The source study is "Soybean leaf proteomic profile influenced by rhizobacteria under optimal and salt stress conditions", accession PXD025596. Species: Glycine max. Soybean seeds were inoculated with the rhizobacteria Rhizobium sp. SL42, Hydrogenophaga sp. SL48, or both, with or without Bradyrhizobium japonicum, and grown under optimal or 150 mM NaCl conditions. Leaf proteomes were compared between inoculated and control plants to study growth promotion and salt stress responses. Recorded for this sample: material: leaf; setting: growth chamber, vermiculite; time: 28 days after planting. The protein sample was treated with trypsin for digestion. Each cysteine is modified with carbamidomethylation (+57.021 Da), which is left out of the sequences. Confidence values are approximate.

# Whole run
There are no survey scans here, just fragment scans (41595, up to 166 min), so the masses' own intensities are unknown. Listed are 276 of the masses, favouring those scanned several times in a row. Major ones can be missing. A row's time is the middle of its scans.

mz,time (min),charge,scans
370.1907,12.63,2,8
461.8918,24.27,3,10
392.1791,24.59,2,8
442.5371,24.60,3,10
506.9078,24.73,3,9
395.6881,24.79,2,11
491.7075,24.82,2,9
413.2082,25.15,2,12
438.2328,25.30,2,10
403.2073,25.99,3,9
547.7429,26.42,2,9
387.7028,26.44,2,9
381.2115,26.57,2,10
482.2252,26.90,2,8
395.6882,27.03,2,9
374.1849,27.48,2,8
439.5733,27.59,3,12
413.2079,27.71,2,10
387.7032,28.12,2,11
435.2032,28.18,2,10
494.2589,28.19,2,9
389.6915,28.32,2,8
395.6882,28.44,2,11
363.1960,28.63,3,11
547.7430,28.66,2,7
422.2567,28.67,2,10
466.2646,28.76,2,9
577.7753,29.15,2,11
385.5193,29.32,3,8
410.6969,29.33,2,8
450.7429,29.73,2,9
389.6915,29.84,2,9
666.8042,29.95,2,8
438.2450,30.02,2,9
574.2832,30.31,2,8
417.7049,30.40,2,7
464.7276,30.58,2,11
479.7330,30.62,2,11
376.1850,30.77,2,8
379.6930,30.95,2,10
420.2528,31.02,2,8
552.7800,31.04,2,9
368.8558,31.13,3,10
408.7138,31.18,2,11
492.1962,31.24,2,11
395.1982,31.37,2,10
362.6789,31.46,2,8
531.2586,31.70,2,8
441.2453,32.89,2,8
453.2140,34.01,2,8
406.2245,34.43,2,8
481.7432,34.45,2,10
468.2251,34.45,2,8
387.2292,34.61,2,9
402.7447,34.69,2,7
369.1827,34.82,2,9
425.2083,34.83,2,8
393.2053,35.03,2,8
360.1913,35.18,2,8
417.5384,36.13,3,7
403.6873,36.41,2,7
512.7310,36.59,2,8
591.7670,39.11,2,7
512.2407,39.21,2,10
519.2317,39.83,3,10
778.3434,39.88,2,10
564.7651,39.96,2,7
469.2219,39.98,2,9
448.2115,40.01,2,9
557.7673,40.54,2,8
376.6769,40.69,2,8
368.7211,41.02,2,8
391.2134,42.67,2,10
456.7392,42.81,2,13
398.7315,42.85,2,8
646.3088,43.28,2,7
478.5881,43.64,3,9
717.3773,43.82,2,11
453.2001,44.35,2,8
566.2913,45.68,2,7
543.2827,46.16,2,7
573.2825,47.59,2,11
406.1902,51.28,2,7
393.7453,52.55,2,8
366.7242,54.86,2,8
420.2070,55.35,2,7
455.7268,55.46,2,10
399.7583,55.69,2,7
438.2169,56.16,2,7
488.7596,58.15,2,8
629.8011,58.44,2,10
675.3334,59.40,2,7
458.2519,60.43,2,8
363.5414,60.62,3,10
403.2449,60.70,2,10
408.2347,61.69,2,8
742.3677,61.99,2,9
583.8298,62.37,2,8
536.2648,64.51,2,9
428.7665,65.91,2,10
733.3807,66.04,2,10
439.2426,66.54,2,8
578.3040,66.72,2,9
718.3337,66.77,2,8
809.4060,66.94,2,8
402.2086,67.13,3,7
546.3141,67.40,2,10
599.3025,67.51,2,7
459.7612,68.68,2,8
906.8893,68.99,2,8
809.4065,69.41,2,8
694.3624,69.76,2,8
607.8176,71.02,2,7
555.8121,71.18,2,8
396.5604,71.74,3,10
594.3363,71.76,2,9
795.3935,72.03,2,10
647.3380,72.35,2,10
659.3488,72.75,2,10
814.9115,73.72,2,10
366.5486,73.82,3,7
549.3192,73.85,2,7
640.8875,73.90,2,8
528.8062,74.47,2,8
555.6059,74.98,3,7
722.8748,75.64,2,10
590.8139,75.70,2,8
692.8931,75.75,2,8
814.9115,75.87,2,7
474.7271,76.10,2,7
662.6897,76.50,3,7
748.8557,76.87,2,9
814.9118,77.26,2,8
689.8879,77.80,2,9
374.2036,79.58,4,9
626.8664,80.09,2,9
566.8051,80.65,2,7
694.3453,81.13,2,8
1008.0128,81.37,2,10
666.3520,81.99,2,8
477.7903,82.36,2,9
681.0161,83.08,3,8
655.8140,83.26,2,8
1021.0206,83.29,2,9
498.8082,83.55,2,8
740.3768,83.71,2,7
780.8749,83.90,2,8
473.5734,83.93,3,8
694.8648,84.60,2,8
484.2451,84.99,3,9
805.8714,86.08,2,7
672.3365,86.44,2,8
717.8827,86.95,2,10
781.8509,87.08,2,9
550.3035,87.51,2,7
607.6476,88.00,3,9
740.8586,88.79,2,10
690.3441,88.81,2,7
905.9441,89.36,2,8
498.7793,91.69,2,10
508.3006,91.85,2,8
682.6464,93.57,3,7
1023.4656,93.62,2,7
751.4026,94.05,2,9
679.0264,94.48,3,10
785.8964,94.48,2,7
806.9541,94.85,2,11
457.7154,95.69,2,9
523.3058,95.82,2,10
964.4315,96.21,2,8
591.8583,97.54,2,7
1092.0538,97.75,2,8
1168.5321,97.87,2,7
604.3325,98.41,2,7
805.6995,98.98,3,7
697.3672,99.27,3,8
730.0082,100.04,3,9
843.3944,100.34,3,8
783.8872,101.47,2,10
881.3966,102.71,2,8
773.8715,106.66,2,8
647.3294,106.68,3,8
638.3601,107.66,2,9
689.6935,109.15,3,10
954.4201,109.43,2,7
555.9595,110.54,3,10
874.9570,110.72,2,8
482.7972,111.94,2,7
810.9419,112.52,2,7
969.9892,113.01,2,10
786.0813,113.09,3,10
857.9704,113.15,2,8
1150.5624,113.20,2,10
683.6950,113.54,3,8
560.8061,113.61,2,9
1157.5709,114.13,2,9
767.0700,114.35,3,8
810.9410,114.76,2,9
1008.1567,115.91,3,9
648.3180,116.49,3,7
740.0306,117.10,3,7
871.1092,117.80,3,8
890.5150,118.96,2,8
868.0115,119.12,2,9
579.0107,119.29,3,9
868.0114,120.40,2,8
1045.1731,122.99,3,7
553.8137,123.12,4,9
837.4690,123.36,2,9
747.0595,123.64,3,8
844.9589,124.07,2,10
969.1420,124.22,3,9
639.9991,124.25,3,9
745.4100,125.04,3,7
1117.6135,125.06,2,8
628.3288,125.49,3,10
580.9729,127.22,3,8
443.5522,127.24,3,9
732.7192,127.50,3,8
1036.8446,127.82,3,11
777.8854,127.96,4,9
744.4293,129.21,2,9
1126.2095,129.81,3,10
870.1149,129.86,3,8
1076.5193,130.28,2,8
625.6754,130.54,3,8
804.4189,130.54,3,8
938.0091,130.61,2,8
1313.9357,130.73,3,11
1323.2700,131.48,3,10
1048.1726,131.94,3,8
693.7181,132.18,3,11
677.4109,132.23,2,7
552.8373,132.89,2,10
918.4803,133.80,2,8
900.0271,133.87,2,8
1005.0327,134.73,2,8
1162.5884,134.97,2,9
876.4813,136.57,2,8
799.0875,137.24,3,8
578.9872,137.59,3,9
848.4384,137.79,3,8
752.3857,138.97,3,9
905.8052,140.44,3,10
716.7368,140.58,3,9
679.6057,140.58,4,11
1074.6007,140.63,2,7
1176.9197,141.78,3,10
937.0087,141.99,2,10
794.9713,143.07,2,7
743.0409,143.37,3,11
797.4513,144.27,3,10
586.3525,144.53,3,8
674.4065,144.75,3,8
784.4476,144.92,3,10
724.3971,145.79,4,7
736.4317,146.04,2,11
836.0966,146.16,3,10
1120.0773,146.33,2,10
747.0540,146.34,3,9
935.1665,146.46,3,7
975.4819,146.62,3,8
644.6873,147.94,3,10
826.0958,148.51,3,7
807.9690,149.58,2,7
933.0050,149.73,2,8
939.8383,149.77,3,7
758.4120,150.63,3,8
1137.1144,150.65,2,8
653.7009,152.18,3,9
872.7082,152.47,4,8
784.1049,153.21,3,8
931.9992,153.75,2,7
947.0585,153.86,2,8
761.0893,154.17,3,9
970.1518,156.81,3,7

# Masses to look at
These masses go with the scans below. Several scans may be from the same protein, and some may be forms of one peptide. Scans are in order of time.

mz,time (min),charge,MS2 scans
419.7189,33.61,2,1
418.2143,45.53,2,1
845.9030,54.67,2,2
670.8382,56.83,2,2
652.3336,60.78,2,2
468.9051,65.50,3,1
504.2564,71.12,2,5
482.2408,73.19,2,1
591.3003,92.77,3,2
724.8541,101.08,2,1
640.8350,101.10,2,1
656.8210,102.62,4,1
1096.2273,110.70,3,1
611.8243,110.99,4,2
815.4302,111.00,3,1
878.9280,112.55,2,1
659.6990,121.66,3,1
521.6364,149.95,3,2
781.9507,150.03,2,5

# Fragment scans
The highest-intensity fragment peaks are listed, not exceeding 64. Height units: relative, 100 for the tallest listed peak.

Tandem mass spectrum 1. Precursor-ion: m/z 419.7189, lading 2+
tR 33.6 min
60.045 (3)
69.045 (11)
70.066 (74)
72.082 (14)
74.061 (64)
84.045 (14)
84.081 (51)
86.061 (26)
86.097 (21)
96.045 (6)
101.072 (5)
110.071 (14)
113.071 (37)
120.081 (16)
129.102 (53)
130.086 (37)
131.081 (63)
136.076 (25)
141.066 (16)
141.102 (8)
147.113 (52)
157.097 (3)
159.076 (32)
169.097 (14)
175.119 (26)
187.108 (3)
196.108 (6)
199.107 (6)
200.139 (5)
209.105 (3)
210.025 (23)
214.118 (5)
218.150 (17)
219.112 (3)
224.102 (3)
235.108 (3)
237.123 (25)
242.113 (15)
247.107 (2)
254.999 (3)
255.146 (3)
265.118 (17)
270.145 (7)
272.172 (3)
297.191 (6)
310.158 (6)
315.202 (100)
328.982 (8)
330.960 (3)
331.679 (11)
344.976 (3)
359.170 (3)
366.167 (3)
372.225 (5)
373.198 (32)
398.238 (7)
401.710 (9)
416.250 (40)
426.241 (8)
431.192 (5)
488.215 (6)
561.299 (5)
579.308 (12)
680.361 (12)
Rank 1: GTTYTPAK
Estimated confidence: 0.99
Source protein: GST N-terminal domain-containing protein (LOC100789895, I1J454)
Annotated peaks: y_3 (315.20) | imm. P (70.07) | imm. T (74.06) | a_2 (131.08) | y_1-H2O (129.10) | y_1 (147.11) | imm. K-NH3 (84.08) | y_4 (416.25) | y_1-NH3 (130.09) | b_2 (159.08) | imm. Y (136.08) | int TY-CO (237.12) | int TY (265.12) | y_2 (218.15) | b_2-H2O (141.07) | b_3-H2O (242.11) | int PA (169.10) | y_6 (680.36) | y_5 (579.31) | y_6-H2O^2+ (331.68) | int PA-CO (141.10) | int TPA (270.15) | y_4-H2O (398.24) | y_3-H2O (297.19) | int TP (199.11) | y_5-H2O (561.30) | y_2-H2O (200.14) | int TTY (366.17) | int TY-H2O (247.11)

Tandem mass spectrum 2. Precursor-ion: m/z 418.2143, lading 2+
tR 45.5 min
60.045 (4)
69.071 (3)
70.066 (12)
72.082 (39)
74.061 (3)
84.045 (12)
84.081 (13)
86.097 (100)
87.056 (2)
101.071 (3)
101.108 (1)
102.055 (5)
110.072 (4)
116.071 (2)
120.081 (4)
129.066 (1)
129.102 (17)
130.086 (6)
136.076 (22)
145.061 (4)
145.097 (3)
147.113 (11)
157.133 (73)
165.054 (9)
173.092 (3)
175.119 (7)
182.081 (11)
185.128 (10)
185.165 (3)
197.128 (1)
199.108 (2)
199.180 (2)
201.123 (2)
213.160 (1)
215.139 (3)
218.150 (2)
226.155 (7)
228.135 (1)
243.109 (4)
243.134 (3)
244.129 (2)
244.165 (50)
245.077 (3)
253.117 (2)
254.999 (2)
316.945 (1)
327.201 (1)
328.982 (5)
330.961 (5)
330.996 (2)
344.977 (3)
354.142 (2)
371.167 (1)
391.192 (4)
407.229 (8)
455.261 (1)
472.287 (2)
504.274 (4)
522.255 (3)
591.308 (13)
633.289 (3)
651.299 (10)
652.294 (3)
Rank 1: AIEDYPK
Estimated confidence: 0.99
Source protein: Probable bifunctional methylthioribulose-1-phosphate dehydratase/enolase-phosphatase E1 (LOC100796209, I1LV18)
Annotated peaks: imm. L/I (86.10) | a_2 (157.13) | y_2 (244.17) | imm. Y (136.08) | y_1-H2O (129.10) | imm. K-NH3 (84.08) | imm. P (70.07) | imm. E-H2O (84.05) | y_1 (147.11) | y_5 (651.30) | b_2 (185.13) | y_3 (407.23) | y_2-H2O (226.16) | y_1-NH3 (130.09) | imm. E (102.06) | y_4 (522.26) | y_5-H2O (633.29) | int ED (245.08) | int IE-CO (215.14) | int IE (243.13) | y_4-NH3^2+ (253.12) | imm. K (101.11)

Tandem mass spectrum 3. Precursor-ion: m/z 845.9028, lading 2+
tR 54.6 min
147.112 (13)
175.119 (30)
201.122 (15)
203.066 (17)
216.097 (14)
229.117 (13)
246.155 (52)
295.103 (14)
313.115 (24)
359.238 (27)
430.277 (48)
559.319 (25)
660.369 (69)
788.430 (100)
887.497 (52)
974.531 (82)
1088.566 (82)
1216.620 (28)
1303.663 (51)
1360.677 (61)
Rank 1: DSQGSQNSVQTEALAR
Estimated confidence: 0.99
Source protein: Cysteine proteinase inhibitor (CYSTATIN, O04720)
Annotated peaks: y_7 (788.43) | y_10 (1088.57) | y_9 (974.53) | y_6 (660.37) | y_13 (1360.68) | y_2 (246.16) | y_8 (887.50) | y_12 (1303.66) | y_4 (430.28) | y_1 (175.12) | y_11 (1216.62) | y_3 (359.24) | y_5 (559.32) | b_3-H2O (313.12) | b_2 (203.07) | int SQ (216.10)

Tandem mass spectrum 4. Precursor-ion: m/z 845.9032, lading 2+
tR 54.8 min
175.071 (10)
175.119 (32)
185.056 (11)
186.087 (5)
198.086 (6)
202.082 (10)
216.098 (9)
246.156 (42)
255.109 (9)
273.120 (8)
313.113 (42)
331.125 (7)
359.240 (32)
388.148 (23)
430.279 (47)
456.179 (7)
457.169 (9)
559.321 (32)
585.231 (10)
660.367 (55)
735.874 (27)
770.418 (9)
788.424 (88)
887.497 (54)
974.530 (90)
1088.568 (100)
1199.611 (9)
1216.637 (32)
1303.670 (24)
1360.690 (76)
Same precursor as scan 3 and at about the same time. The peaks in common include that scan's y_6, y_7, y_8, y_9, y_10, y_11, y_12 and y_13.
Rank 1: DSQGSQNSVQTEALAR
Estimated confidence: 0.99
Source protein: Cysteine proteinase inhibitor (CYSTATIN, O04720)
Annotated peaks: y_10 (1088.57) | y_9 (974.53) | y_7 (788.42) | y_13 (1360.69) | y_6 (660.37) | y_8 (887.50) | y_4 (430.28) | y_2 (246.16) | b_3-H2O (313.11) | y_5 (559.32) | y_1 (175.12) | y_3 (359.24) | y_11 (1216.64) | y_14-H2O^2+ (735.87) | y_12 (1303.67) | b_4 (388.15) | b_2-H2O (185.06) | a_2 (175.07) | int NS (202.08) | b_6-H2O (585.23) | y_7-H2O (770.42) | int SQG-H2O (255.11) | b_5-H2O (457.17) | int SQ (216.10) | y_11-NH3 (1199.61) | int SQG (273.12) | b_3 (331.13) | int SQ-H2O (198.09) | int QG (186.09)

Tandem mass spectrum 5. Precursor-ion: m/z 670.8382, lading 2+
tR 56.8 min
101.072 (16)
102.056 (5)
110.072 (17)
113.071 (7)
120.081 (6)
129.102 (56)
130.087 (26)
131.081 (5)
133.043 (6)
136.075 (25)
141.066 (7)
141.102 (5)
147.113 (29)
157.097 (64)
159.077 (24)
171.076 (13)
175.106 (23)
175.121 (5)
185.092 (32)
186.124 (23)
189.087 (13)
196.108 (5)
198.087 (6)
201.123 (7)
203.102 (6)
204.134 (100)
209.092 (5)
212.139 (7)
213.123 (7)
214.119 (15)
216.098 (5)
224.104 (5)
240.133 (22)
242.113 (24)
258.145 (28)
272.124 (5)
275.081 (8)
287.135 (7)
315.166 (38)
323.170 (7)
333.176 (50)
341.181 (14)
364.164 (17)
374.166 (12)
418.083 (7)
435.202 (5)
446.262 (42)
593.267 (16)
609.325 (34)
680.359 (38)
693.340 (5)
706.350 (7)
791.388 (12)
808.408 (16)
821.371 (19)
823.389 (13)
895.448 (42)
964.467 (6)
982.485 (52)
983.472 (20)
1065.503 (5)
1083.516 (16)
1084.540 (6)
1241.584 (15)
Rank 1: VGTTSSQAYLEGK
Estimated confidence: 0.99
Source protein: Probable bifunctional methylthioribulose-1-phosphate dehydratase/enolase-phosphatase E1 (LOC100796209, I1LV18)
Annotated peaks: y_2 (204.13) | b_2 (157.10) | a_2 (129.10) | y_9 (982.49) | y_3 (333.18) | y_4 (446.26) | y_8 (895.45) | y_3-H2O (315.17) | y_6 (680.36) | y_5 (609.33) | int TT-H2O (185.09) | y_1 (147.11) | b_3 (258.15) | y_1-NH3 (130.09) | imm. Y (136.08) | int GT (159.08) | y_2-H2O (186.12) | int TT-CO (175.11) | b_3-H2O (240.13) | imm. Q (101.07) | y_7 (808.41) | y_10 (1083.52) | y_12 (1241.58) | b_4-H2O (341.18) | int TS-H2O (171.08) | int TS (189.09) | y_7-NH3 (791.39) | int SSQA (374.17) | int GT-H2O (141.07) | int SQA (287.14) | int TT (203.10) | int SQ-H2O (198.09) | y_9-H2O (964.47) | int SQ (216.10) | imm. E (102.06) | int GT-CO (131.08)

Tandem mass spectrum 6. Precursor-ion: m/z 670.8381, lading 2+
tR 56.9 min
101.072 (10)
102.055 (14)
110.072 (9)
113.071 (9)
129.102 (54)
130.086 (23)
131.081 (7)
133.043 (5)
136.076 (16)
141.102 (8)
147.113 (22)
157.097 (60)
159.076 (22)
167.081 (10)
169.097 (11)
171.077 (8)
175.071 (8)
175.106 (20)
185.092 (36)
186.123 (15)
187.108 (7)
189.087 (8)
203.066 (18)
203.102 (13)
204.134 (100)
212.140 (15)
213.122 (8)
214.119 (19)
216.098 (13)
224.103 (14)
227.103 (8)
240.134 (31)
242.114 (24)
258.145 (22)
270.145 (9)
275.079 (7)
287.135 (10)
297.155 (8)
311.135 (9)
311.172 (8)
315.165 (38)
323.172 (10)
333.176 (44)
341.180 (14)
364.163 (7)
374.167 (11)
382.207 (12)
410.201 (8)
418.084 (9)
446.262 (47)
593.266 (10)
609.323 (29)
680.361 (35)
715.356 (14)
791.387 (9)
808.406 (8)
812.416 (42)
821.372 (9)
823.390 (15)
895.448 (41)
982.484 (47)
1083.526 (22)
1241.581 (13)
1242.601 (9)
Same precursor as scan 5 and at about the same time. The peaks in common include that scan's y_2, y_3, y_4, y_5, y_6, y_8, y_9 and y_10.
Rank 1: VGTTSSQAYLEGK
Estimated confidence: 0.99
Source protein: Probable bifunctional methylthioribulose-1-phosphate dehydratase/enolase-phosphatase E1 (LOC100796209, I1LV18)
Annotated peaks: y_2 (204.13) | b_2 (157.10) | a_2 (129.10) | y_9 (982.48) | y_4 (446.26) | y_3 (333.18) | y_8 (895.45) | y_3-H2O (315.17) | int TT-H2O (185.09) | y_6 (680.36) | b_3-H2O (240.13) | y_5 (609.32) | y_1-NH3 (130.09) | int GT (159.08) | b_3 (258.15) | y_10 (1083.53) | y_1 (147.11) | int TT-CO (175.11) | imm. Y (136.08) | y_2-H2O (186.12) | b_4-H2O (341.18) | imm. E (102.06) | int TT (203.10) | int SQ (216.10) | int SSQA (374.17) | imm. Q (101.07) | int SQA (287.14) | y_7-NH3 (791.39) | int TS-H2O (171.08) | int SS (175.07) | int TS (189.09) | y_2-NH3 (187.11) | int GT-CO (131.08)

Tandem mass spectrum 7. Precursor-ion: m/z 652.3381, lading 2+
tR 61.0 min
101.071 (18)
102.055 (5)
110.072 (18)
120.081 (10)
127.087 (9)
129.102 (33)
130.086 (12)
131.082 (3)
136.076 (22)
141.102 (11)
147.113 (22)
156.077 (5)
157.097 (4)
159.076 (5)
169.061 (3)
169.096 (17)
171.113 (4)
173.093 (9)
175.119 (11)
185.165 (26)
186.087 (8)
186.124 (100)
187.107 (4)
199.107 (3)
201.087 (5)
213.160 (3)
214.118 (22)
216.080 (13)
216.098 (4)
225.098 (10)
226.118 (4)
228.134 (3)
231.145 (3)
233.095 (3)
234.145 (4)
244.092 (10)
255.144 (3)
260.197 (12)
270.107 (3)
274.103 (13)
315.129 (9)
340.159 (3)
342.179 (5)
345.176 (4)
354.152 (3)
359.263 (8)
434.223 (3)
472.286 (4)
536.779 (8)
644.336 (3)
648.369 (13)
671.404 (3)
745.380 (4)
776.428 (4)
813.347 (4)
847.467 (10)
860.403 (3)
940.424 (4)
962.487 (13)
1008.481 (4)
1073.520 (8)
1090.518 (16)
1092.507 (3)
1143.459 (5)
Rank 1: NVQDAQGTMVIK
Estimated confidence: 0.99
Source protein: Peptide N-acetyl-beta-D-glucosaminyl asparaginase amidase A N-terminal domain-containing protein (LOC100785850, I1KDK5)
Annotated peaks: a_2 (186.12) | y_1-H2O (129.10) | y_1 (147.11) | b_2 (214.12) | imm. Q (101.07) | y_6 (648.37) | y_9 (962.49) | y_2 (260.20) | y_1-NH3 (130.09) | y_8 (847.47) | int QDA (315.13) | y_10-H2O^2+ (536.78) | y_10-NH3 (1073.52) | y_3 (359.26) | b_3 (342.18) | y_7 (776.43)

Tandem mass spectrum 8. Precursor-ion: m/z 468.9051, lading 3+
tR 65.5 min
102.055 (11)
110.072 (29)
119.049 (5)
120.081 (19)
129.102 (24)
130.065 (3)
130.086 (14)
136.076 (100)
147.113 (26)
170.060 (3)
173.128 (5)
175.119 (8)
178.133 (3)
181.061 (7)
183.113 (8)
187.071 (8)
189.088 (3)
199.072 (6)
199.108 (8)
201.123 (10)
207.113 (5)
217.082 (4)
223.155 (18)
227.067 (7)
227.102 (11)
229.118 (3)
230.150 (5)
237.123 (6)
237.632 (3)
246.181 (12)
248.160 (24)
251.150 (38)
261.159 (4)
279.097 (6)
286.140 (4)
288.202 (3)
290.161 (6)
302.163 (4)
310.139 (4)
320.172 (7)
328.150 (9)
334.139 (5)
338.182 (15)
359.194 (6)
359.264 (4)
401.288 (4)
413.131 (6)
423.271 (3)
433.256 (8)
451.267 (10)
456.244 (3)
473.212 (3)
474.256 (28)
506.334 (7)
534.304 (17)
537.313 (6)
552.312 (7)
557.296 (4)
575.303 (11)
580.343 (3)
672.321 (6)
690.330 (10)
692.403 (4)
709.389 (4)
Rank 1: HLSLTYDTPETK
Estimated confidence: 0.99
Source protein: Probable bifunctional methylthioribulose-1-phosphate dehydratase/enolase-phosphatase E1 (LOC100796209, I1LV18)
Annotated peaks: imm. Y (136.08) | b_2 (251.15) | imm. H (110.07) | y_4 (474.26) | y_1 (147.11) | y_2 (248.16) | y_1-H2O (129.10) | a_2 (223.16) | b_5-H2O (534.30) | b_3 (338.18) | y_1-NH3 (130.09) | int PE (227.10) | y_5 (575.30) | imm. E (102.06) | y_6 (690.33) | int LS (201.12) | b_4 (451.27) | int TPE (328.15) | b_4-H2O (433.26) | int TP (199.11) | int LS-H2O (183.11) | b_5 (552.31) | b_3-H2O (320.17) | y_6-H2O (672.32) | int DT-H2O (199.07) | y_3-H2O (359.19) | int YD (279.10) | int LS-CO (173.13) | y_2-H2O (230.15) | int TPE-H2O (310.14) | y_5-H2O (557.30) | int DT (217.08) | y_4-H2O (456.24) | y_4^2+ (237.63) | int DT-CO (189.09) | y_4-NH3^2+ (229.12) | a_4 (423.27)

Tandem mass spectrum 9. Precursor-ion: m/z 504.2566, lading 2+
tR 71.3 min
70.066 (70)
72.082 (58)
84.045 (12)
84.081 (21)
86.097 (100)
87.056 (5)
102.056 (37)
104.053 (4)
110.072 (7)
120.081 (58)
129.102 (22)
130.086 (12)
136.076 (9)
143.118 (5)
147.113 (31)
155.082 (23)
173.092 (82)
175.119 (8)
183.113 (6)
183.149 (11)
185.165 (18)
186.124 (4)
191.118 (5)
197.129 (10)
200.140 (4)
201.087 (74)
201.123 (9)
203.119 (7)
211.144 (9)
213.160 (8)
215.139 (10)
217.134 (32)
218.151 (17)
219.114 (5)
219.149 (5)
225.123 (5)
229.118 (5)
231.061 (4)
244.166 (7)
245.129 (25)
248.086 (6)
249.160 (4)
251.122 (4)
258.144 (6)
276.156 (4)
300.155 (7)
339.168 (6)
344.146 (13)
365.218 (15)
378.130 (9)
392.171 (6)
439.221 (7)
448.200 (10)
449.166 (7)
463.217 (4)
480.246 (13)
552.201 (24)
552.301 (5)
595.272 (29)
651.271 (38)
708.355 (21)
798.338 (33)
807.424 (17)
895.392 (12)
Rank 1: AEVIDDFAK
Estimated confidence: 0.99
Source protein: Cysteine proteinase inhibitor (CYSTATIN, O04720)
Annotated peaks: imm. L/I (86.10) | a_2 (173.09) | b_2 (201.09) | imm. V (72.08) | imm. F (120.08) | imm. E (102.06) | y_1 (147.11) | y_5 (595.27) | y_1-H2O (129.10) | y_6 (708.36) | imm. K-NH3 (84.08) | int VI-CO (185.17) | y_7 (807.42) | y_2 (218.15) | y_3 (365.22) | y_4 (480.25) | int IDD (344.15) | y_1-NH3 (130.09) | imm. E-H2O (84.05) | int DDF (378.13) | y_2-NH3 (201.12) | int VI (213.16) | int DDFA (449.17) | b_3 (300.16) | int FA (219.11) | int FA-CO (191.12) | int EV (229.12) | y_2-H2O (200.14) | y_4-NH3 (463.22) | int DD (231.06)
Apparently also in the isolation window: IPFVCGCR (2+), giving y_1 (175.12) | b_2 (211.14) | y_3 (392.17) | y_4 (552.20) | y_5 (651.27) | y_6 (798.34) | y_7 (895.39)

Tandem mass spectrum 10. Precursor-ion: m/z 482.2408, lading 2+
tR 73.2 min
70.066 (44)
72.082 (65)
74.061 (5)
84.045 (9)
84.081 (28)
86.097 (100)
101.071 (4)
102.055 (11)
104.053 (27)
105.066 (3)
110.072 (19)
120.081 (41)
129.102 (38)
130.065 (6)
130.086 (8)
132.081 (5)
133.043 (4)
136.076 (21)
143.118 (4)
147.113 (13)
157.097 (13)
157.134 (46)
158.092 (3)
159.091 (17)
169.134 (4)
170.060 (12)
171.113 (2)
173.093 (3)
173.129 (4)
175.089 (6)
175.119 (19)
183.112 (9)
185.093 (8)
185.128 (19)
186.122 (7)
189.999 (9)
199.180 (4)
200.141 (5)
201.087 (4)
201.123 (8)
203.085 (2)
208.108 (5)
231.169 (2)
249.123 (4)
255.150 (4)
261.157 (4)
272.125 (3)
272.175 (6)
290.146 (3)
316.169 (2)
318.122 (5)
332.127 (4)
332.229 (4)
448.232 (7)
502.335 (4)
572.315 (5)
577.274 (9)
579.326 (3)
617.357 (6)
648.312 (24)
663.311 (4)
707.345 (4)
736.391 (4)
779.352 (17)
Rank 1: ALMAELCR
Estimated confidence: 0.99
Source protein: Probable bifunctional methylthioribulose-1-phosphate dehydratase/enolase-phosphatase E1 (LOC100796209, I1LV18)
Annotated peaks: imm. L/I (86.10) | a_2 (157.13) | imm. M (104.05) | y_5 (648.31) | y_1 (175.12) | b_2 (185.13) | y_6 (779.35) | imm. E (102.06) | y_4 (577.27) | imm. E-H2O (84.05) | y_3 (448.23) | y_2-NH3 (318.12) | imm. C(cam) (133.04) | int MAE (332.13) | y_1-NH3 (158.09) | b_3 (316.17)

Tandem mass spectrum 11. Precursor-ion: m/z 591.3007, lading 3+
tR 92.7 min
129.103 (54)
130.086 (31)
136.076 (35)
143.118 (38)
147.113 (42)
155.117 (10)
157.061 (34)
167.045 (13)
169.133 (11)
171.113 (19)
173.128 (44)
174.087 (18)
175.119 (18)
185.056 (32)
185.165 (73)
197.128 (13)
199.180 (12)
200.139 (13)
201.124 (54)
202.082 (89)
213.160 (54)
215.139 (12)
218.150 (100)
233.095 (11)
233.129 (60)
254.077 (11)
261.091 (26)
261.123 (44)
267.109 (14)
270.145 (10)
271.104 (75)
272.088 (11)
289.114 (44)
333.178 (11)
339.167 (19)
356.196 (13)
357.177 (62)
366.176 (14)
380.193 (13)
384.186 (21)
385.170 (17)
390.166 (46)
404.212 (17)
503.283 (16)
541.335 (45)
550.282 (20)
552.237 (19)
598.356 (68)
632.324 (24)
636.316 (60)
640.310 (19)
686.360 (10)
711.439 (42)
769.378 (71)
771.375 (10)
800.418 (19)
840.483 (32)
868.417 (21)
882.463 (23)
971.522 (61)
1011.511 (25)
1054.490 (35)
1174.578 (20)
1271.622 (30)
Rank 1: SNSLVPYELHEVADAK
Estimated confidence: 0.99
Source protein: Cysteine proteinase inhibitor (CYSTATIN, O04720)
Annotated peaks: y_2 (218.15) | b_2 (202.08) | b_3-H2O (271.10) | int LV-CO (185.17) | y_7 (769.38) | int VADA (357.18) | int PY-CO (233.13) | y_11^2+ (636.32) | int LV (213.16) | y_2-NH3 (201.12) | y_1-H2O (129.10) | int PYE (390.17) | int PY (261.12) | b_3 (289.11) | y_1 (147.11) | int VA-CO (143.12) | imm. Y (136.08) | b_2-NH3 (185.06) | y_1-NH3 (130.09) | y_11 (1271.62) | y_9 (1011.51) | y_6 (632.32) | y_8 (882.46) | b_4-H2O (384.19) | y_10 (1174.58) | int VA (171.11) | int PYELH (640.31) | a_2 (174.09) | b_4-NH3 (385.17) | y_4 (404.21) | y_5 (503.28) | int HEV (366.18) | int HE (267.11) | y_2-H2O (200.14) | int VP (197.13) | int ELH (380.19) | int VP-CO (169.13) | b_3-NH3 (272.09) | y_3 (333.18)

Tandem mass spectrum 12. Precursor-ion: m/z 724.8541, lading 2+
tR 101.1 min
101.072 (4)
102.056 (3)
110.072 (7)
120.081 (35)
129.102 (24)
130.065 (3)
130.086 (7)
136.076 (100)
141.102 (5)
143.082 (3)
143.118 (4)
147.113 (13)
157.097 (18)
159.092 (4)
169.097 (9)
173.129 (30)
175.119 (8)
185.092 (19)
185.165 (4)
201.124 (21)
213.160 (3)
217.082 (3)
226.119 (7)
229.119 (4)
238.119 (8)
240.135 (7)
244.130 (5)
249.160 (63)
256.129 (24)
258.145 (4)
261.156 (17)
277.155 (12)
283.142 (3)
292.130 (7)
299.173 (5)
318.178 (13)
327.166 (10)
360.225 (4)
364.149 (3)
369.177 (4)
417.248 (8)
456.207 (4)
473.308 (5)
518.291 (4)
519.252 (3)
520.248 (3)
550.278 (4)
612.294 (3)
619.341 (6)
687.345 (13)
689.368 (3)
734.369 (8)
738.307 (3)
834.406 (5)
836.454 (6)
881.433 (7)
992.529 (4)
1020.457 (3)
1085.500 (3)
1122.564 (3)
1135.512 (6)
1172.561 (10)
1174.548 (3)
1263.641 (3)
Rank 1: YLSGFFDTTVGNK
Estimated confidence: 0.99
Source protein: Probable bifunctional methylthioribulose-1-phosphate dehydratase/enolase-phosphatase E1 (LOC100796209, I1LV18)
Annotated peaks: imm. Y (136.08) | a_2 (249.16) | imm. F (120.08) | int LS-CO (173.13) | y_1-H2O (129.10) | int LS (201.12) | int VG (157.10) | y_2 (261.16) | y_1 (147.11) | y_3 (318.18) | b_2 (277.16) | y_11 (1172.56) | y_7 (734.37) | y_4 (417.25) | int SGF (292.13) | y_8 (881.43) | int LSG-H2O (240.14) | y_1-NH3 (130.09) | y_6 (619.34) | y_2-NH3 (244.13) | int LSG (258.15) | y_5 (518.29) | int FDT (364.15) | int DT (217.08)

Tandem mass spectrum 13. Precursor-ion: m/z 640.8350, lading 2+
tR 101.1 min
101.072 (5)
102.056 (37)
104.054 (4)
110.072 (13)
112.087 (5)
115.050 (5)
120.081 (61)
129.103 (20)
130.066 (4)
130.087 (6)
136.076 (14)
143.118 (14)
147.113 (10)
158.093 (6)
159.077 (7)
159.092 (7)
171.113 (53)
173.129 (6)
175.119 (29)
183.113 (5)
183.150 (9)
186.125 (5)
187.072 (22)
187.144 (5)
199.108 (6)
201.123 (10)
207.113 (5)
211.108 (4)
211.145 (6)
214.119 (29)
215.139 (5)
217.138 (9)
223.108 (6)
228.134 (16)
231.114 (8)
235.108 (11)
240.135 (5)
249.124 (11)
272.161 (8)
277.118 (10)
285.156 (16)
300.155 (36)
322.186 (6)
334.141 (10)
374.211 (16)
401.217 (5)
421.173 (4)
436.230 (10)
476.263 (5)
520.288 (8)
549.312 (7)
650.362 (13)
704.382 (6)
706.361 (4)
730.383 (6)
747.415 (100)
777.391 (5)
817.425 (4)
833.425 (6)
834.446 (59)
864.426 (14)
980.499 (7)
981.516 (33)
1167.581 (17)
Rank 1: LGEFSPTLNFR
Estimated confidence: 0.99
Source protein: Small ribosomal subunit protein uS19c (rps19, P07816)
Annotated peaks: y_6 (747.42) | imm. F (120.08) | y_7 (834.45) | b_2 (171.11) | imm. E (102.06) | b_3 (300.16) | y_8 (981.52) | y_1 (175.12) | int GE (187.07) | y_10 (1167.58) | int LN (228.13) | y_6^2+ (374.21) | a_2 (143.12) | y_5 (650.36) | int FS (235.11) | int EF-CO (249.12) | int EF (277.12) | y_3 (436.23) | int GEF (334.14) | a_3 (272.16) | y_4 (549.31) | int GE-CO (159.08) | int PT (199.11) | y_2 (322.19) | y_6-NH3 (730.38) | y_1-NH3 (158.09) | int TL (215.14) | imm. R-NH3 (112.09) | int FS-CO (207.11) | int TL-CO (187.14) | y_7-NH3 (817.43) | int GEFS (421.17)

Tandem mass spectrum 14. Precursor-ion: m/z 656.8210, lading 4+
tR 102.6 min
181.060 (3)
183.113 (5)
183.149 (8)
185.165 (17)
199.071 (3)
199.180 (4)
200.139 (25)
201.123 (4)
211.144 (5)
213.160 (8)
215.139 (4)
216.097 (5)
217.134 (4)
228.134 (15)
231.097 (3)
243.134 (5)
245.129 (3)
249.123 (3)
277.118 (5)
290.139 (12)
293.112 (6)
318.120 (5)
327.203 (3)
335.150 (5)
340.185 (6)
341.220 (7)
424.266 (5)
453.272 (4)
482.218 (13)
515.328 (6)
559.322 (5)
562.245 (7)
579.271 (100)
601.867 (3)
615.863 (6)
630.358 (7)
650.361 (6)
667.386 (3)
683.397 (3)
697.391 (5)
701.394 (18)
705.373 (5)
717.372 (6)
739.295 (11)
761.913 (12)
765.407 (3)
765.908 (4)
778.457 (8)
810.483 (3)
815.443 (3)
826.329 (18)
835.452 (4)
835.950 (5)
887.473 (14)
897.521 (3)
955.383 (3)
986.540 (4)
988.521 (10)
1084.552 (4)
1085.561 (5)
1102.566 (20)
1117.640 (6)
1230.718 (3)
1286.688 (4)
Rank 1: LGPRPEKPIEIYEFESCPFCR
Estimated confidence: 0.99
Source protein: GST N-terminal domain-containing protein (LOC100789895, I1J454)
Annotated peaks: y_4 (579.27) | y_6 (826.33) | y_3 (482.22) | y_4^2+ (290.14) | b_13^2+ (761.91) | y_5 (739.30) | int PI-CO (183.15) | b_7 (778.46) | y_4-NH3 (562.25) | int PIE (340.19) | b_6 (650.36) | b_10 (1117.64) | int YE (293.11) | b_11^2+ (615.86) | b_14^2+ isotope (835.95) | y_2-NH3 (318.12) | int EF (277.12) | y_2 (335.15) | int IE (243.13) | int PI (211.14) | b_4 (424.27) | b_12^2+ (697.39) | b_10^2+ (559.32) | b_14^2+ (835.45) | int PF-CO (217.13) | int PIEI (453.27) | int IE-CO (215.14) | b_11 (1230.72) | int EF-CO (249.12) | y_7 (955.38) | int PF (245.13)

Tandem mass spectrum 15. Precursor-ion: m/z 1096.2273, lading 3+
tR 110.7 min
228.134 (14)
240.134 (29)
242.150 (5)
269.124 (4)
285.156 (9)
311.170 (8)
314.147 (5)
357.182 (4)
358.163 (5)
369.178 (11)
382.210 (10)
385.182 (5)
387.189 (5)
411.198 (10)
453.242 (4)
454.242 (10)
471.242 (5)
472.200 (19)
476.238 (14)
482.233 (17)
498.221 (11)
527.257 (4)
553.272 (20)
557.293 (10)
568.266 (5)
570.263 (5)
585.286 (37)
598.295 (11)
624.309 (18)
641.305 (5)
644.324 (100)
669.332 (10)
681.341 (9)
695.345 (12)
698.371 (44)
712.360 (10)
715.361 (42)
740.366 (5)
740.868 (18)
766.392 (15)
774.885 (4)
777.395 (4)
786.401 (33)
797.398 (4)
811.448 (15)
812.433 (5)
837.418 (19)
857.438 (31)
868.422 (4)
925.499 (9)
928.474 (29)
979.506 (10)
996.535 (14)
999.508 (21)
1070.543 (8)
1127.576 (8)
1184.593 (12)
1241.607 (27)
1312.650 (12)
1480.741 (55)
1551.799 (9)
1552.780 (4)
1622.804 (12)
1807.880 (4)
Rank 1: NIEDLILNAGGGGGAAAAVAAPAAGGGAAAAAAPAAEEK
Estimated confidence: 0.99
Source protein: 60S acidic ribosomal protein P1 (GLYMA_06G135800, I1KB09)
Annotated peaks: y_6 (644.32) | y_18 (1480.74) | b_6 (698.37) | y_7 (715.36) | b_5 (585.29) | y_8 (786.40) | y_9 (857.44) | int AAP (240.13) | y_10 (928.47) | y_15 (1241.61) | y_11 (999.51) | b_4 (472.20) | y_18^2+ (740.87) | b_7 (811.45) | y_4 (476.24) | b_2 (228.13) | b_9 (996.54) | y_16 (1312.65) | y_20 (1622.80) | y_14 (1184.59) | int PAAE (369.18) | int PAAEE (498.22) | b_9-NH3 (979.51) | int PAAGGG (411.20) | a_5 (557.29) | b_6-NH3 (681.34) | y_19 (1551.80) | b_8 (925.50) | int AAAA (285.16) | y_13 (1127.58) | int AAPA (311.17) | y_12 (1070.54) | y_3-H2O (387.19) | int IEDL (471.24) | int AAV (242.15) | b_5-NH3 (568.27) | y_6-NH3^2+ (314.15) | int IED (358.16) | b_3 (357.18) | y_12-NH3^2+ (527.26)

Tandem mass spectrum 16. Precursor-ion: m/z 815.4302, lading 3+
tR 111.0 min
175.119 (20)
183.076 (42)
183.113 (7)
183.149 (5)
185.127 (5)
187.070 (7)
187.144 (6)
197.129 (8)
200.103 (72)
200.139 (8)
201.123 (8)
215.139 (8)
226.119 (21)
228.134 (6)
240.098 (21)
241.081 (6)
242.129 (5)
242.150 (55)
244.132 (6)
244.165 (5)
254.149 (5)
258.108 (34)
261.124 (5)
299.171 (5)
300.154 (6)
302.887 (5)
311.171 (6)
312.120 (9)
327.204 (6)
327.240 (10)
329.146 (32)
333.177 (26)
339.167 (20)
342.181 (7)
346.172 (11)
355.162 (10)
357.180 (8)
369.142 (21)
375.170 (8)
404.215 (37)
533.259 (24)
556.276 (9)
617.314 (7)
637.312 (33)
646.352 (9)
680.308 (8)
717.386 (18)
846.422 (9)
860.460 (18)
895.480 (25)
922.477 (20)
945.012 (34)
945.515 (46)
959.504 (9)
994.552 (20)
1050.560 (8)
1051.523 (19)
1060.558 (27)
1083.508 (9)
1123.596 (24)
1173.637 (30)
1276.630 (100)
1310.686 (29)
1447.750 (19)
Rank 1: AQEQVVAGTLHHLTLEAIEAGEK
Estimated confidence: 0.99
Source protein: a variant or close relative of Cysteine proteinase inhibitor (CYSTATIN, O04720)
Annotated peaks: b_2 (200.10) | y_18^2+ isotope (945.52) | b_2-NH3 (183.08) | y_4 (404.22) | int QE (258.11) | y_18^2+ (945.01) | b_3 (329.15) | y_11 (1173.64) | y_12 (1310.69) | y_10 (1060.56) | y_3 (333.18) | y_17^2+ (895.48) | y_5 (533.26) | int QE-H2O (240.10) | int EQV-H2O (339.17) | y_19^2+ (994.55) | y_13 (1447.75) | y_7 (717.39) | y_8 (846.42) | b_3-NH3 (312.12) | b_5 (556.28) | y_6 (646.35) | y_9 (959.50) | int TL-H2O (197.13) | int QV-CO (200.14) | int EQV (357.18) | int TL (215.14) | int GE (187.07) | int QV (228.13) | int QVV (327.20) | int TL-CO (187.14) | int AI (185.13)

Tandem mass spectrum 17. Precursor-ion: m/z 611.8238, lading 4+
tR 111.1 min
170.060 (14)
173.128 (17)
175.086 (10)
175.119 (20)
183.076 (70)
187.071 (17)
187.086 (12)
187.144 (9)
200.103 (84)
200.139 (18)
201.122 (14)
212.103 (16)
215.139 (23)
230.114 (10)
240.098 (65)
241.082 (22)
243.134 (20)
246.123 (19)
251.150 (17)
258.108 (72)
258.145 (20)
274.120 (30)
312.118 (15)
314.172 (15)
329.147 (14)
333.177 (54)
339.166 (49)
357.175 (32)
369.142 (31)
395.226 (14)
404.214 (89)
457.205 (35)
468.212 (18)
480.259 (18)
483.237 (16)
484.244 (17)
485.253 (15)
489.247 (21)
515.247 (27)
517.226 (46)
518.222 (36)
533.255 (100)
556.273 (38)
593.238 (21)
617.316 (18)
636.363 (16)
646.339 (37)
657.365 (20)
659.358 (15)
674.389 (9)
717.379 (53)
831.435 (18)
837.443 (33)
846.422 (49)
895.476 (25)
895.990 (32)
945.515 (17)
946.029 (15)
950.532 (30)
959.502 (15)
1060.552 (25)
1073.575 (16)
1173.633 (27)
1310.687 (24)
The same neutral mass as scan 16, at another charge and at about the same time. Recurring here: that scan's y_6, y_7, y_8, y_9, y_10, y_11, y_12 and y_17^2+.
Rank 1: AQEQVVAGTLHHLTLEAIEAGEK
Estimated confidence: 0.99
Source protein: a variant or close relative of Cysteine proteinase inhibitor (CYSTATIN, O04720)
Annotated peaks: y_5 (533.26) | y_4 (404.21) | b_2 (200.10) | int QE (258.11) | b_2-NH3 (183.08) | int QE-H2O (240.10) | y_3 (333.18) | y_7 (717.38) | y_8 (846.42) | int EQV-H2O (339.17) | b_5 (556.27) | y_6 (646.34) | b_4 (457.21) | int EQV (357.18) | y_5-H2O (515.25) | y_11 (1173.63) | y_17^2+ (895.48) | y_10 (1060.55) | y_12 (1310.69) | int TL (215.14) | int LE (243.13) | y_2-H2O (258.15) | y_15^2+ (831.44) | y_9^2+ (480.26) | int LH (251.15) | int GE (187.07) | int AGT-H2O (212.10) | b_3-NH3 (312.12) | y_9 (959.50) | int LEA (314.17) | b_3 (329.15) | int AGT (230.11) | int TL-CO (187.14)

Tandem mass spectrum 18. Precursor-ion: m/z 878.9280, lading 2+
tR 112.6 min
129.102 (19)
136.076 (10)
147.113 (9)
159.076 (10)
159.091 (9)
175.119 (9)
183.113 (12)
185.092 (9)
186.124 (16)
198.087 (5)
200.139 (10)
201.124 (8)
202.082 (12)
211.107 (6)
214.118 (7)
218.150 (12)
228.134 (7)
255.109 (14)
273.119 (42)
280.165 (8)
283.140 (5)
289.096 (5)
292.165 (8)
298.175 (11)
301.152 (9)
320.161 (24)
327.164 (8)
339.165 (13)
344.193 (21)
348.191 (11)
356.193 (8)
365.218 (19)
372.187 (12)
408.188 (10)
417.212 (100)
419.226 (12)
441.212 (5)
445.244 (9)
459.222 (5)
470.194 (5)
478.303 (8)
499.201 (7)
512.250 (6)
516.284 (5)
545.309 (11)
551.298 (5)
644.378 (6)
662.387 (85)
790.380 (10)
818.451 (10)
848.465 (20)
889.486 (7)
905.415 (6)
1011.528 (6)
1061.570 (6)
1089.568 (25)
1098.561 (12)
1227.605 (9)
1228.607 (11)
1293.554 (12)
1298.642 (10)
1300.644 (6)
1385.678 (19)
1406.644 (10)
Rank 1: ASNVSAESYWPSLFAK
Estimated confidence: 0.99
Source protein: 60S acidic ribosomal protein P1 (GLYMA_06G135800, I1KB09)
Annotated peaks: y_6 (662.39) | b_3 (273.12) | a_4 (344.19) | y_7 (848.47) | y_1-H2O (129.10) | y_3 (365.22) | y_12 (1385.68) | int NV-CO (186.12) | b_3-H2O (255.11) | int SLFA (419.23) | b_4 (372.19) | y_2 (218.15) | int SN (202.08) | y_9 (1098.56) | int PSL (298.18) | y_3-NH3 (348.19) | y_10 isotope (1228.61) | b_2 (159.08) | y_11 (1298.64) | y_2-H2O (200.14) | imm. Y (136.08) | y_10 (1227.61) | int PSLF (445.24) | imm. W (159.09) | int PS (185.09) | y_1 (147.11) | int SNV (301.15) | y_4 (478.30) | y_2-NH3 (201.12) | int PSL-H2O (280.17) | int NV (214.12) | y_6-H2O (644.38) | y_8 (1011.53) | b_6-H2O (512.25) | b_5-H2O (441.21) | int PSLFA (516.28) | b_5 (459.22) | int SNV-H2O (283.14)
Apparently also in the isolation window: QVQCISFIAYKPPGF (2+), giving b_2 (228.13) | y_3 (320.16) | b_3 (356.19) | y_4 (417.21) | y_5 (545.31)

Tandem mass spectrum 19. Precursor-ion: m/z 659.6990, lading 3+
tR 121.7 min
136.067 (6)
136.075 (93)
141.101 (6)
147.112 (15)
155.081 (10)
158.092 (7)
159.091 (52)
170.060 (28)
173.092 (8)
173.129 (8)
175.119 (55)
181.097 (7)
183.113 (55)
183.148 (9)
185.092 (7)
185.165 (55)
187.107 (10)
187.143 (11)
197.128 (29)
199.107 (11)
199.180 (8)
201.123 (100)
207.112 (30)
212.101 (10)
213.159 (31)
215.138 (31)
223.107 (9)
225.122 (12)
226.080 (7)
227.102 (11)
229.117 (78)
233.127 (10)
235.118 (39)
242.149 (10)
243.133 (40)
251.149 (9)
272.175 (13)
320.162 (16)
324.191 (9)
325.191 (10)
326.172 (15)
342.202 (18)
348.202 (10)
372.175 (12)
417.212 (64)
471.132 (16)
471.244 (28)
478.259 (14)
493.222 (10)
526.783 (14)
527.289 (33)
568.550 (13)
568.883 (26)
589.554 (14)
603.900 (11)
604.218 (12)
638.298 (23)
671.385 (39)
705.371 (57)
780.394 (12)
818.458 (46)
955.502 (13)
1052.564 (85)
Rank 1: EVLVELELPHLLVSCAR
Estimated confidence: 0.99
Source protein: GST N-terminal domain-containing protein (LOC100789895, I1J454)
Annotated peaks: a_2 (201.12) | y_9 (1052.56) | b_2 (229.12) | y_6 (705.37) | y_1 (175.12) | y_7 (818.46) | int VELE (471.24) | b_3 (342.20) | y_9^2+ (526.78) | y_8^2+ (478.26) | y_8 (955.50) | int ELE (372.18) | y_4 (493.22) | int LPH (348.20) | b_3-H2O (324.19) | y_1-NH3 (158.09)

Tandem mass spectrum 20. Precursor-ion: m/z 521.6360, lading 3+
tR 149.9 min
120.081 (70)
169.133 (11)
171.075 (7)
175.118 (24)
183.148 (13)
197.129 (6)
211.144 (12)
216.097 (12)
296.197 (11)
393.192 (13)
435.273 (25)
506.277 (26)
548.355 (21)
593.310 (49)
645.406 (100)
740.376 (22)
Rank 1: TSEVFGALLPLIFR
Estimated confidence: 0.70
Other candidates: TSEVFGALLPLLFR, probability 0.20
Mass alone cannot separate the I and L versions.
Source protein: GST N-terminal domain-containing protein (LOC100789895, I1J454)
Annotated peaks for the leading candidate: y_5 (645.41) | imm. F (120.08) | y_3 (435.27) | y_1 (175.12) | y_4 (548.36) | int LP-CO (183.15) | int LP (211.14) | b_2-H2O (171.08)
Apparently also in the isolation window: TNPVVAEIFSLMSR (3+), giving b_2 (216.10) | y_3 (393.19) | y_4 (506.28) | y_5 (593.31) | y_6 (740.38)

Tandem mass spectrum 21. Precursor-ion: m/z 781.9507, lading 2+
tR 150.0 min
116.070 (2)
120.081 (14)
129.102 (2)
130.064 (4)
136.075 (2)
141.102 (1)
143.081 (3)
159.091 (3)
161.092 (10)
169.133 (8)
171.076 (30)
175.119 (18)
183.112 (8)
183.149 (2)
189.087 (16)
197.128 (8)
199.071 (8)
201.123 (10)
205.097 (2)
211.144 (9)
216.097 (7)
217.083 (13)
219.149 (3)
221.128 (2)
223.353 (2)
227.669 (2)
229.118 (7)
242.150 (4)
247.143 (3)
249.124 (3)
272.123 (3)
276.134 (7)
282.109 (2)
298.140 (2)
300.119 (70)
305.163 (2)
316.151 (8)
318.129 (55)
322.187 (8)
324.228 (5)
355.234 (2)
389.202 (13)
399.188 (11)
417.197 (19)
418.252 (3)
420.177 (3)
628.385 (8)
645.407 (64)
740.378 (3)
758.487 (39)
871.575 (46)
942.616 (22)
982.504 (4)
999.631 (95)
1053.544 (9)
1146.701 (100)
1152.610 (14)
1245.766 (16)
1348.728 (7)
Rank 1: TSEVFGALLPLIFR
Estimated confidence: 0.75
Other candidates: TSEVFGALLPLLFR, probability 0.20
Mass alone cannot separate the I and L versions.
Source protein: GST N-terminal domain-containing protein (LOC100789895, I1J454)
Annotated peaks for the leading candidate: y_10 (1146.70) | y_9 (999.63) | b_3-H2O (300.12) | y_5 (645.41) | b_3 (318.13) | y_7 (871.58) | y_6 (758.49) | b_2-H2O (171.08) | y_8 (942.62) | b_4 (417.20) | y_1 (175.12) | y_11 (1245.77) | b_2 (189.09) | imm. F (120.08) | int SE (217.08) | a_4 (389.20) | b_4-H2O (399.19) | int EV-CO (201.12) | a_2 (161.09) | int LP (211.14) | int SEV (316.15) | y_2 (322.19) | y_5-NH3 (628.39) | int SE-H2O (199.07) | int FGA (276.13) | int EV (229.12) | int LLP (324.23) | int GAL (242.15) | int VF-CO (219.15) | int VF (247.14) | int SEV-H2O (298.14) | int LP-CO (183.15) | y_2-NH3 (305.16) | int GALL (355.23) | int FG (205.10)

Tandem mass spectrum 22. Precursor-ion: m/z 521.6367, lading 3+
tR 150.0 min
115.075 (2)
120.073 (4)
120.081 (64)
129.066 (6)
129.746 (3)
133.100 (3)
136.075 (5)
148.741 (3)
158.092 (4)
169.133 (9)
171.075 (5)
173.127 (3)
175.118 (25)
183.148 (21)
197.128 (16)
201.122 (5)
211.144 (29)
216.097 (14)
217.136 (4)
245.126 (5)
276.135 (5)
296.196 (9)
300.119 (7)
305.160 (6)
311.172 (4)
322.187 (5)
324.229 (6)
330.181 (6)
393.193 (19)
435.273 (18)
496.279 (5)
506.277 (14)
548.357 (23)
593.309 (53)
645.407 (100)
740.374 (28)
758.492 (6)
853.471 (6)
Rank 1: TSEVFGALLPLIFR
Estimated confidence: 0.70
Other candidates: TSEVFGALLPLLFR, probability 0.20
Mass alone cannot separate the I and L versions.
Source protein: GST N-terminal domain-containing protein (LOC100789895, I1J454)
Annotated peaks for the leading candidate: y_5 (645.41) | imm. F (120.08) | int LP (211.14) | y_1 (175.12) | y_4 (548.36) | int LP-CO (183.15) | y_3 (435.27) | b_3-H2O (300.12) | int GA (129.07) | y_2-NH3 (305.16) | y_6 (758.49) | int LLP (324.23) | y_2 (322.19) | b_2-H2O (171.08) | int FGA (276.14) | y_1-NH3 (158.09)
Apparently also in the isolation window: TNPVVAEIFSLMSR (3+), giving b_2 (216.10) | y_3 (393.19) | y_4 (506.28) | y_5 (593.31) | y_6 (740.37)

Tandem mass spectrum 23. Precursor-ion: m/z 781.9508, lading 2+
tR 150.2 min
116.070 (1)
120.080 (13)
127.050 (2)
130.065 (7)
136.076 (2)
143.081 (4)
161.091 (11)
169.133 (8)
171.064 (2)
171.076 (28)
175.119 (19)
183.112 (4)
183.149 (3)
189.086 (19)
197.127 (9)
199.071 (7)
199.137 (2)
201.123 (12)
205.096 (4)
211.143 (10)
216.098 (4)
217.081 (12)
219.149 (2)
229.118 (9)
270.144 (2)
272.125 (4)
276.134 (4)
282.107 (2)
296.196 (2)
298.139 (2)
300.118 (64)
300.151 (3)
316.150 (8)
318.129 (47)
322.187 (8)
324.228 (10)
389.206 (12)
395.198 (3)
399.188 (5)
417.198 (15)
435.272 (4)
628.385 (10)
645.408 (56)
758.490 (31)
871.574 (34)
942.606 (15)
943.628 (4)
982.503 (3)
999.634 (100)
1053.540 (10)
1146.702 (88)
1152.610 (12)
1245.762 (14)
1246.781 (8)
Rank 1: TSEVFGALLPLIFR
Estimated confidence: 0.75
Other candidates: TSEVFGALLPLLFR, probability 0.20
Mass alone cannot separate the I and L versions.
Source protein: GST N-terminal domain-containing protein (LOC100789895, I1J454)
Annotated peaks for the leading candidate: y_9 (999.63) | y_10 (1146.70) | b_3-H2O (300.12) | y_5 (645.41) | b_3 (318.13) | y_7 (871.57) | y_6 (758.49) | b_2-H2O (171.08) | b_2 (189.09) | y_1 (175.12) | b_4 (417.20) | y_8 (942.61) | y_11 (1245.76) | imm. F (120.08) | int EV-CO (201.12) | int SE (217.08) | a_2 (161.09) | y_5-NH3 (628.39) | int LLP (324.23) | int LP (211.14) | int EV (229.12) | y_2 (322.19) | int SEV (316.15) | int SE-H2O (199.07) | b_4-H2O (399.19) | int FGA (276.13) | int FG (205.10) | y_3 (435.27) | int LP-CO (183.15) | int SEV-H2O (298.14)

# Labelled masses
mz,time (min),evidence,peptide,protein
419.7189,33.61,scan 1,GTTYTPAK,GST N-terminal domain-containing protein (I1J454)
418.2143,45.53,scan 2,AIEDYPK,Probable bifunctional methylthioribulose-1-phosphate dehydratase/enolase-phosphatase E1 (I1LV18)
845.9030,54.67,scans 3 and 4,DSQGSQNSVQTEALAR,CYSTATIN
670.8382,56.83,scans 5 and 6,VGTTSSQAYLEGK,Probable bifunctional methylthioribulose-1-phosphate dehydratase/enolase-phosphatase E1 (I1LV18)
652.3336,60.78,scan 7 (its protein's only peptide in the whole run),NVQDAQGTMVIK,Peptide N-acetyl-beta-D-glucosaminyl asparaginase amidase A N-terminal domain-containing protein (I1KDK5) (rests on one peptide)
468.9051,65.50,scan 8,HLSLTYDTPETK,Probable bifunctional methylthioribulose-1-phosphate dehydratase/enolase-phosphatase E1 (I1LV18)
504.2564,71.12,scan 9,AEVIDDFAK,CYSTATIN
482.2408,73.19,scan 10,ALMAELCR,Probable bifunctional methylthioribulose-1-phosphate dehydratase/enolase-phosphatase E1 (I1LV18)
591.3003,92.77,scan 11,SNSLVPYELHEVADAK,CYSTATIN
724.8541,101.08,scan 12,YLSGFFDTTVGNK,Probable bifunctional methylthioribulose-1-phosphate dehydratase/enolase-phosphatase E1 (I1LV18)
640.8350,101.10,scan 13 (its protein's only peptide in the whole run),LGEFSPTLNFR,rps19 (rests on one peptide)
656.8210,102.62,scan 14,LGPRPEKPIEIYEFESCPFCR,GST N-terminal domain-containing protein (I1J454)
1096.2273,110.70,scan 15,NIEDLILNAGGGGGAAAAVAAPAAGGGAAAAAAPAAEEK,60S acidic ribosomal protein P1 (I1KB09)
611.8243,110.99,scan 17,AQEQVVAGTLHHLTLEAIEAGEK,a variant or close relative of CYSTATIN
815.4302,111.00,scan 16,AQEQVVAGTLHHLTLEAIEAGEK,a variant or close relative of CYSTATIN
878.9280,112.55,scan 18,ASNVSAESYWPSLFAK,60S acidic ribosomal protein P1 (I1KB09)
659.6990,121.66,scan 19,EVLVELELPHLLVSCAR,GST N-terminal domain-containing protein (I1J454)
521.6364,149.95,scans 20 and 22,TSEVFGALLPLIFR (I or L uncertain),GST N-terminal domain-containing protein (I1J454)
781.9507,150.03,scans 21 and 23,TSEVFGALLPLIFR (I or L uncertain),GST N-terminal domain-containing protein (I1J454)

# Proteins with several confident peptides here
- Scans 1, 14, 19, 20, 21, 22 and 23: 4 peptides of GST N-terminal domain-containing protein (LOC100789895, I1J454). These scans cover residues 80-93, 133-153, 247-254 and 276-292 of its 337 residues.
- Scans 2, 5, 6, 8, 10 and 12: 5 peptides of Probable bifunctional methylthioribulose-1-phosphate dehydratase/enolase-phosphatase E1 (LOC100796209, I1LV18). These scans cover residues 11-23, 30-37, 191-197, 312-323 and 443-455 of its 522 residues.
- Scans 3, 4, 9, 11, 16 and 17: 4 peptides of Cysteine proteinase inhibitor (CYSTATIN, O04720) or of its close relatives.
- Scans 15 and 18: 2 peptides of 60S acidic ribosomal protein P1 (GLYMA_06G135800, I1KB09). These scans cover residues 33-48 and 54-92 of its 111 residues.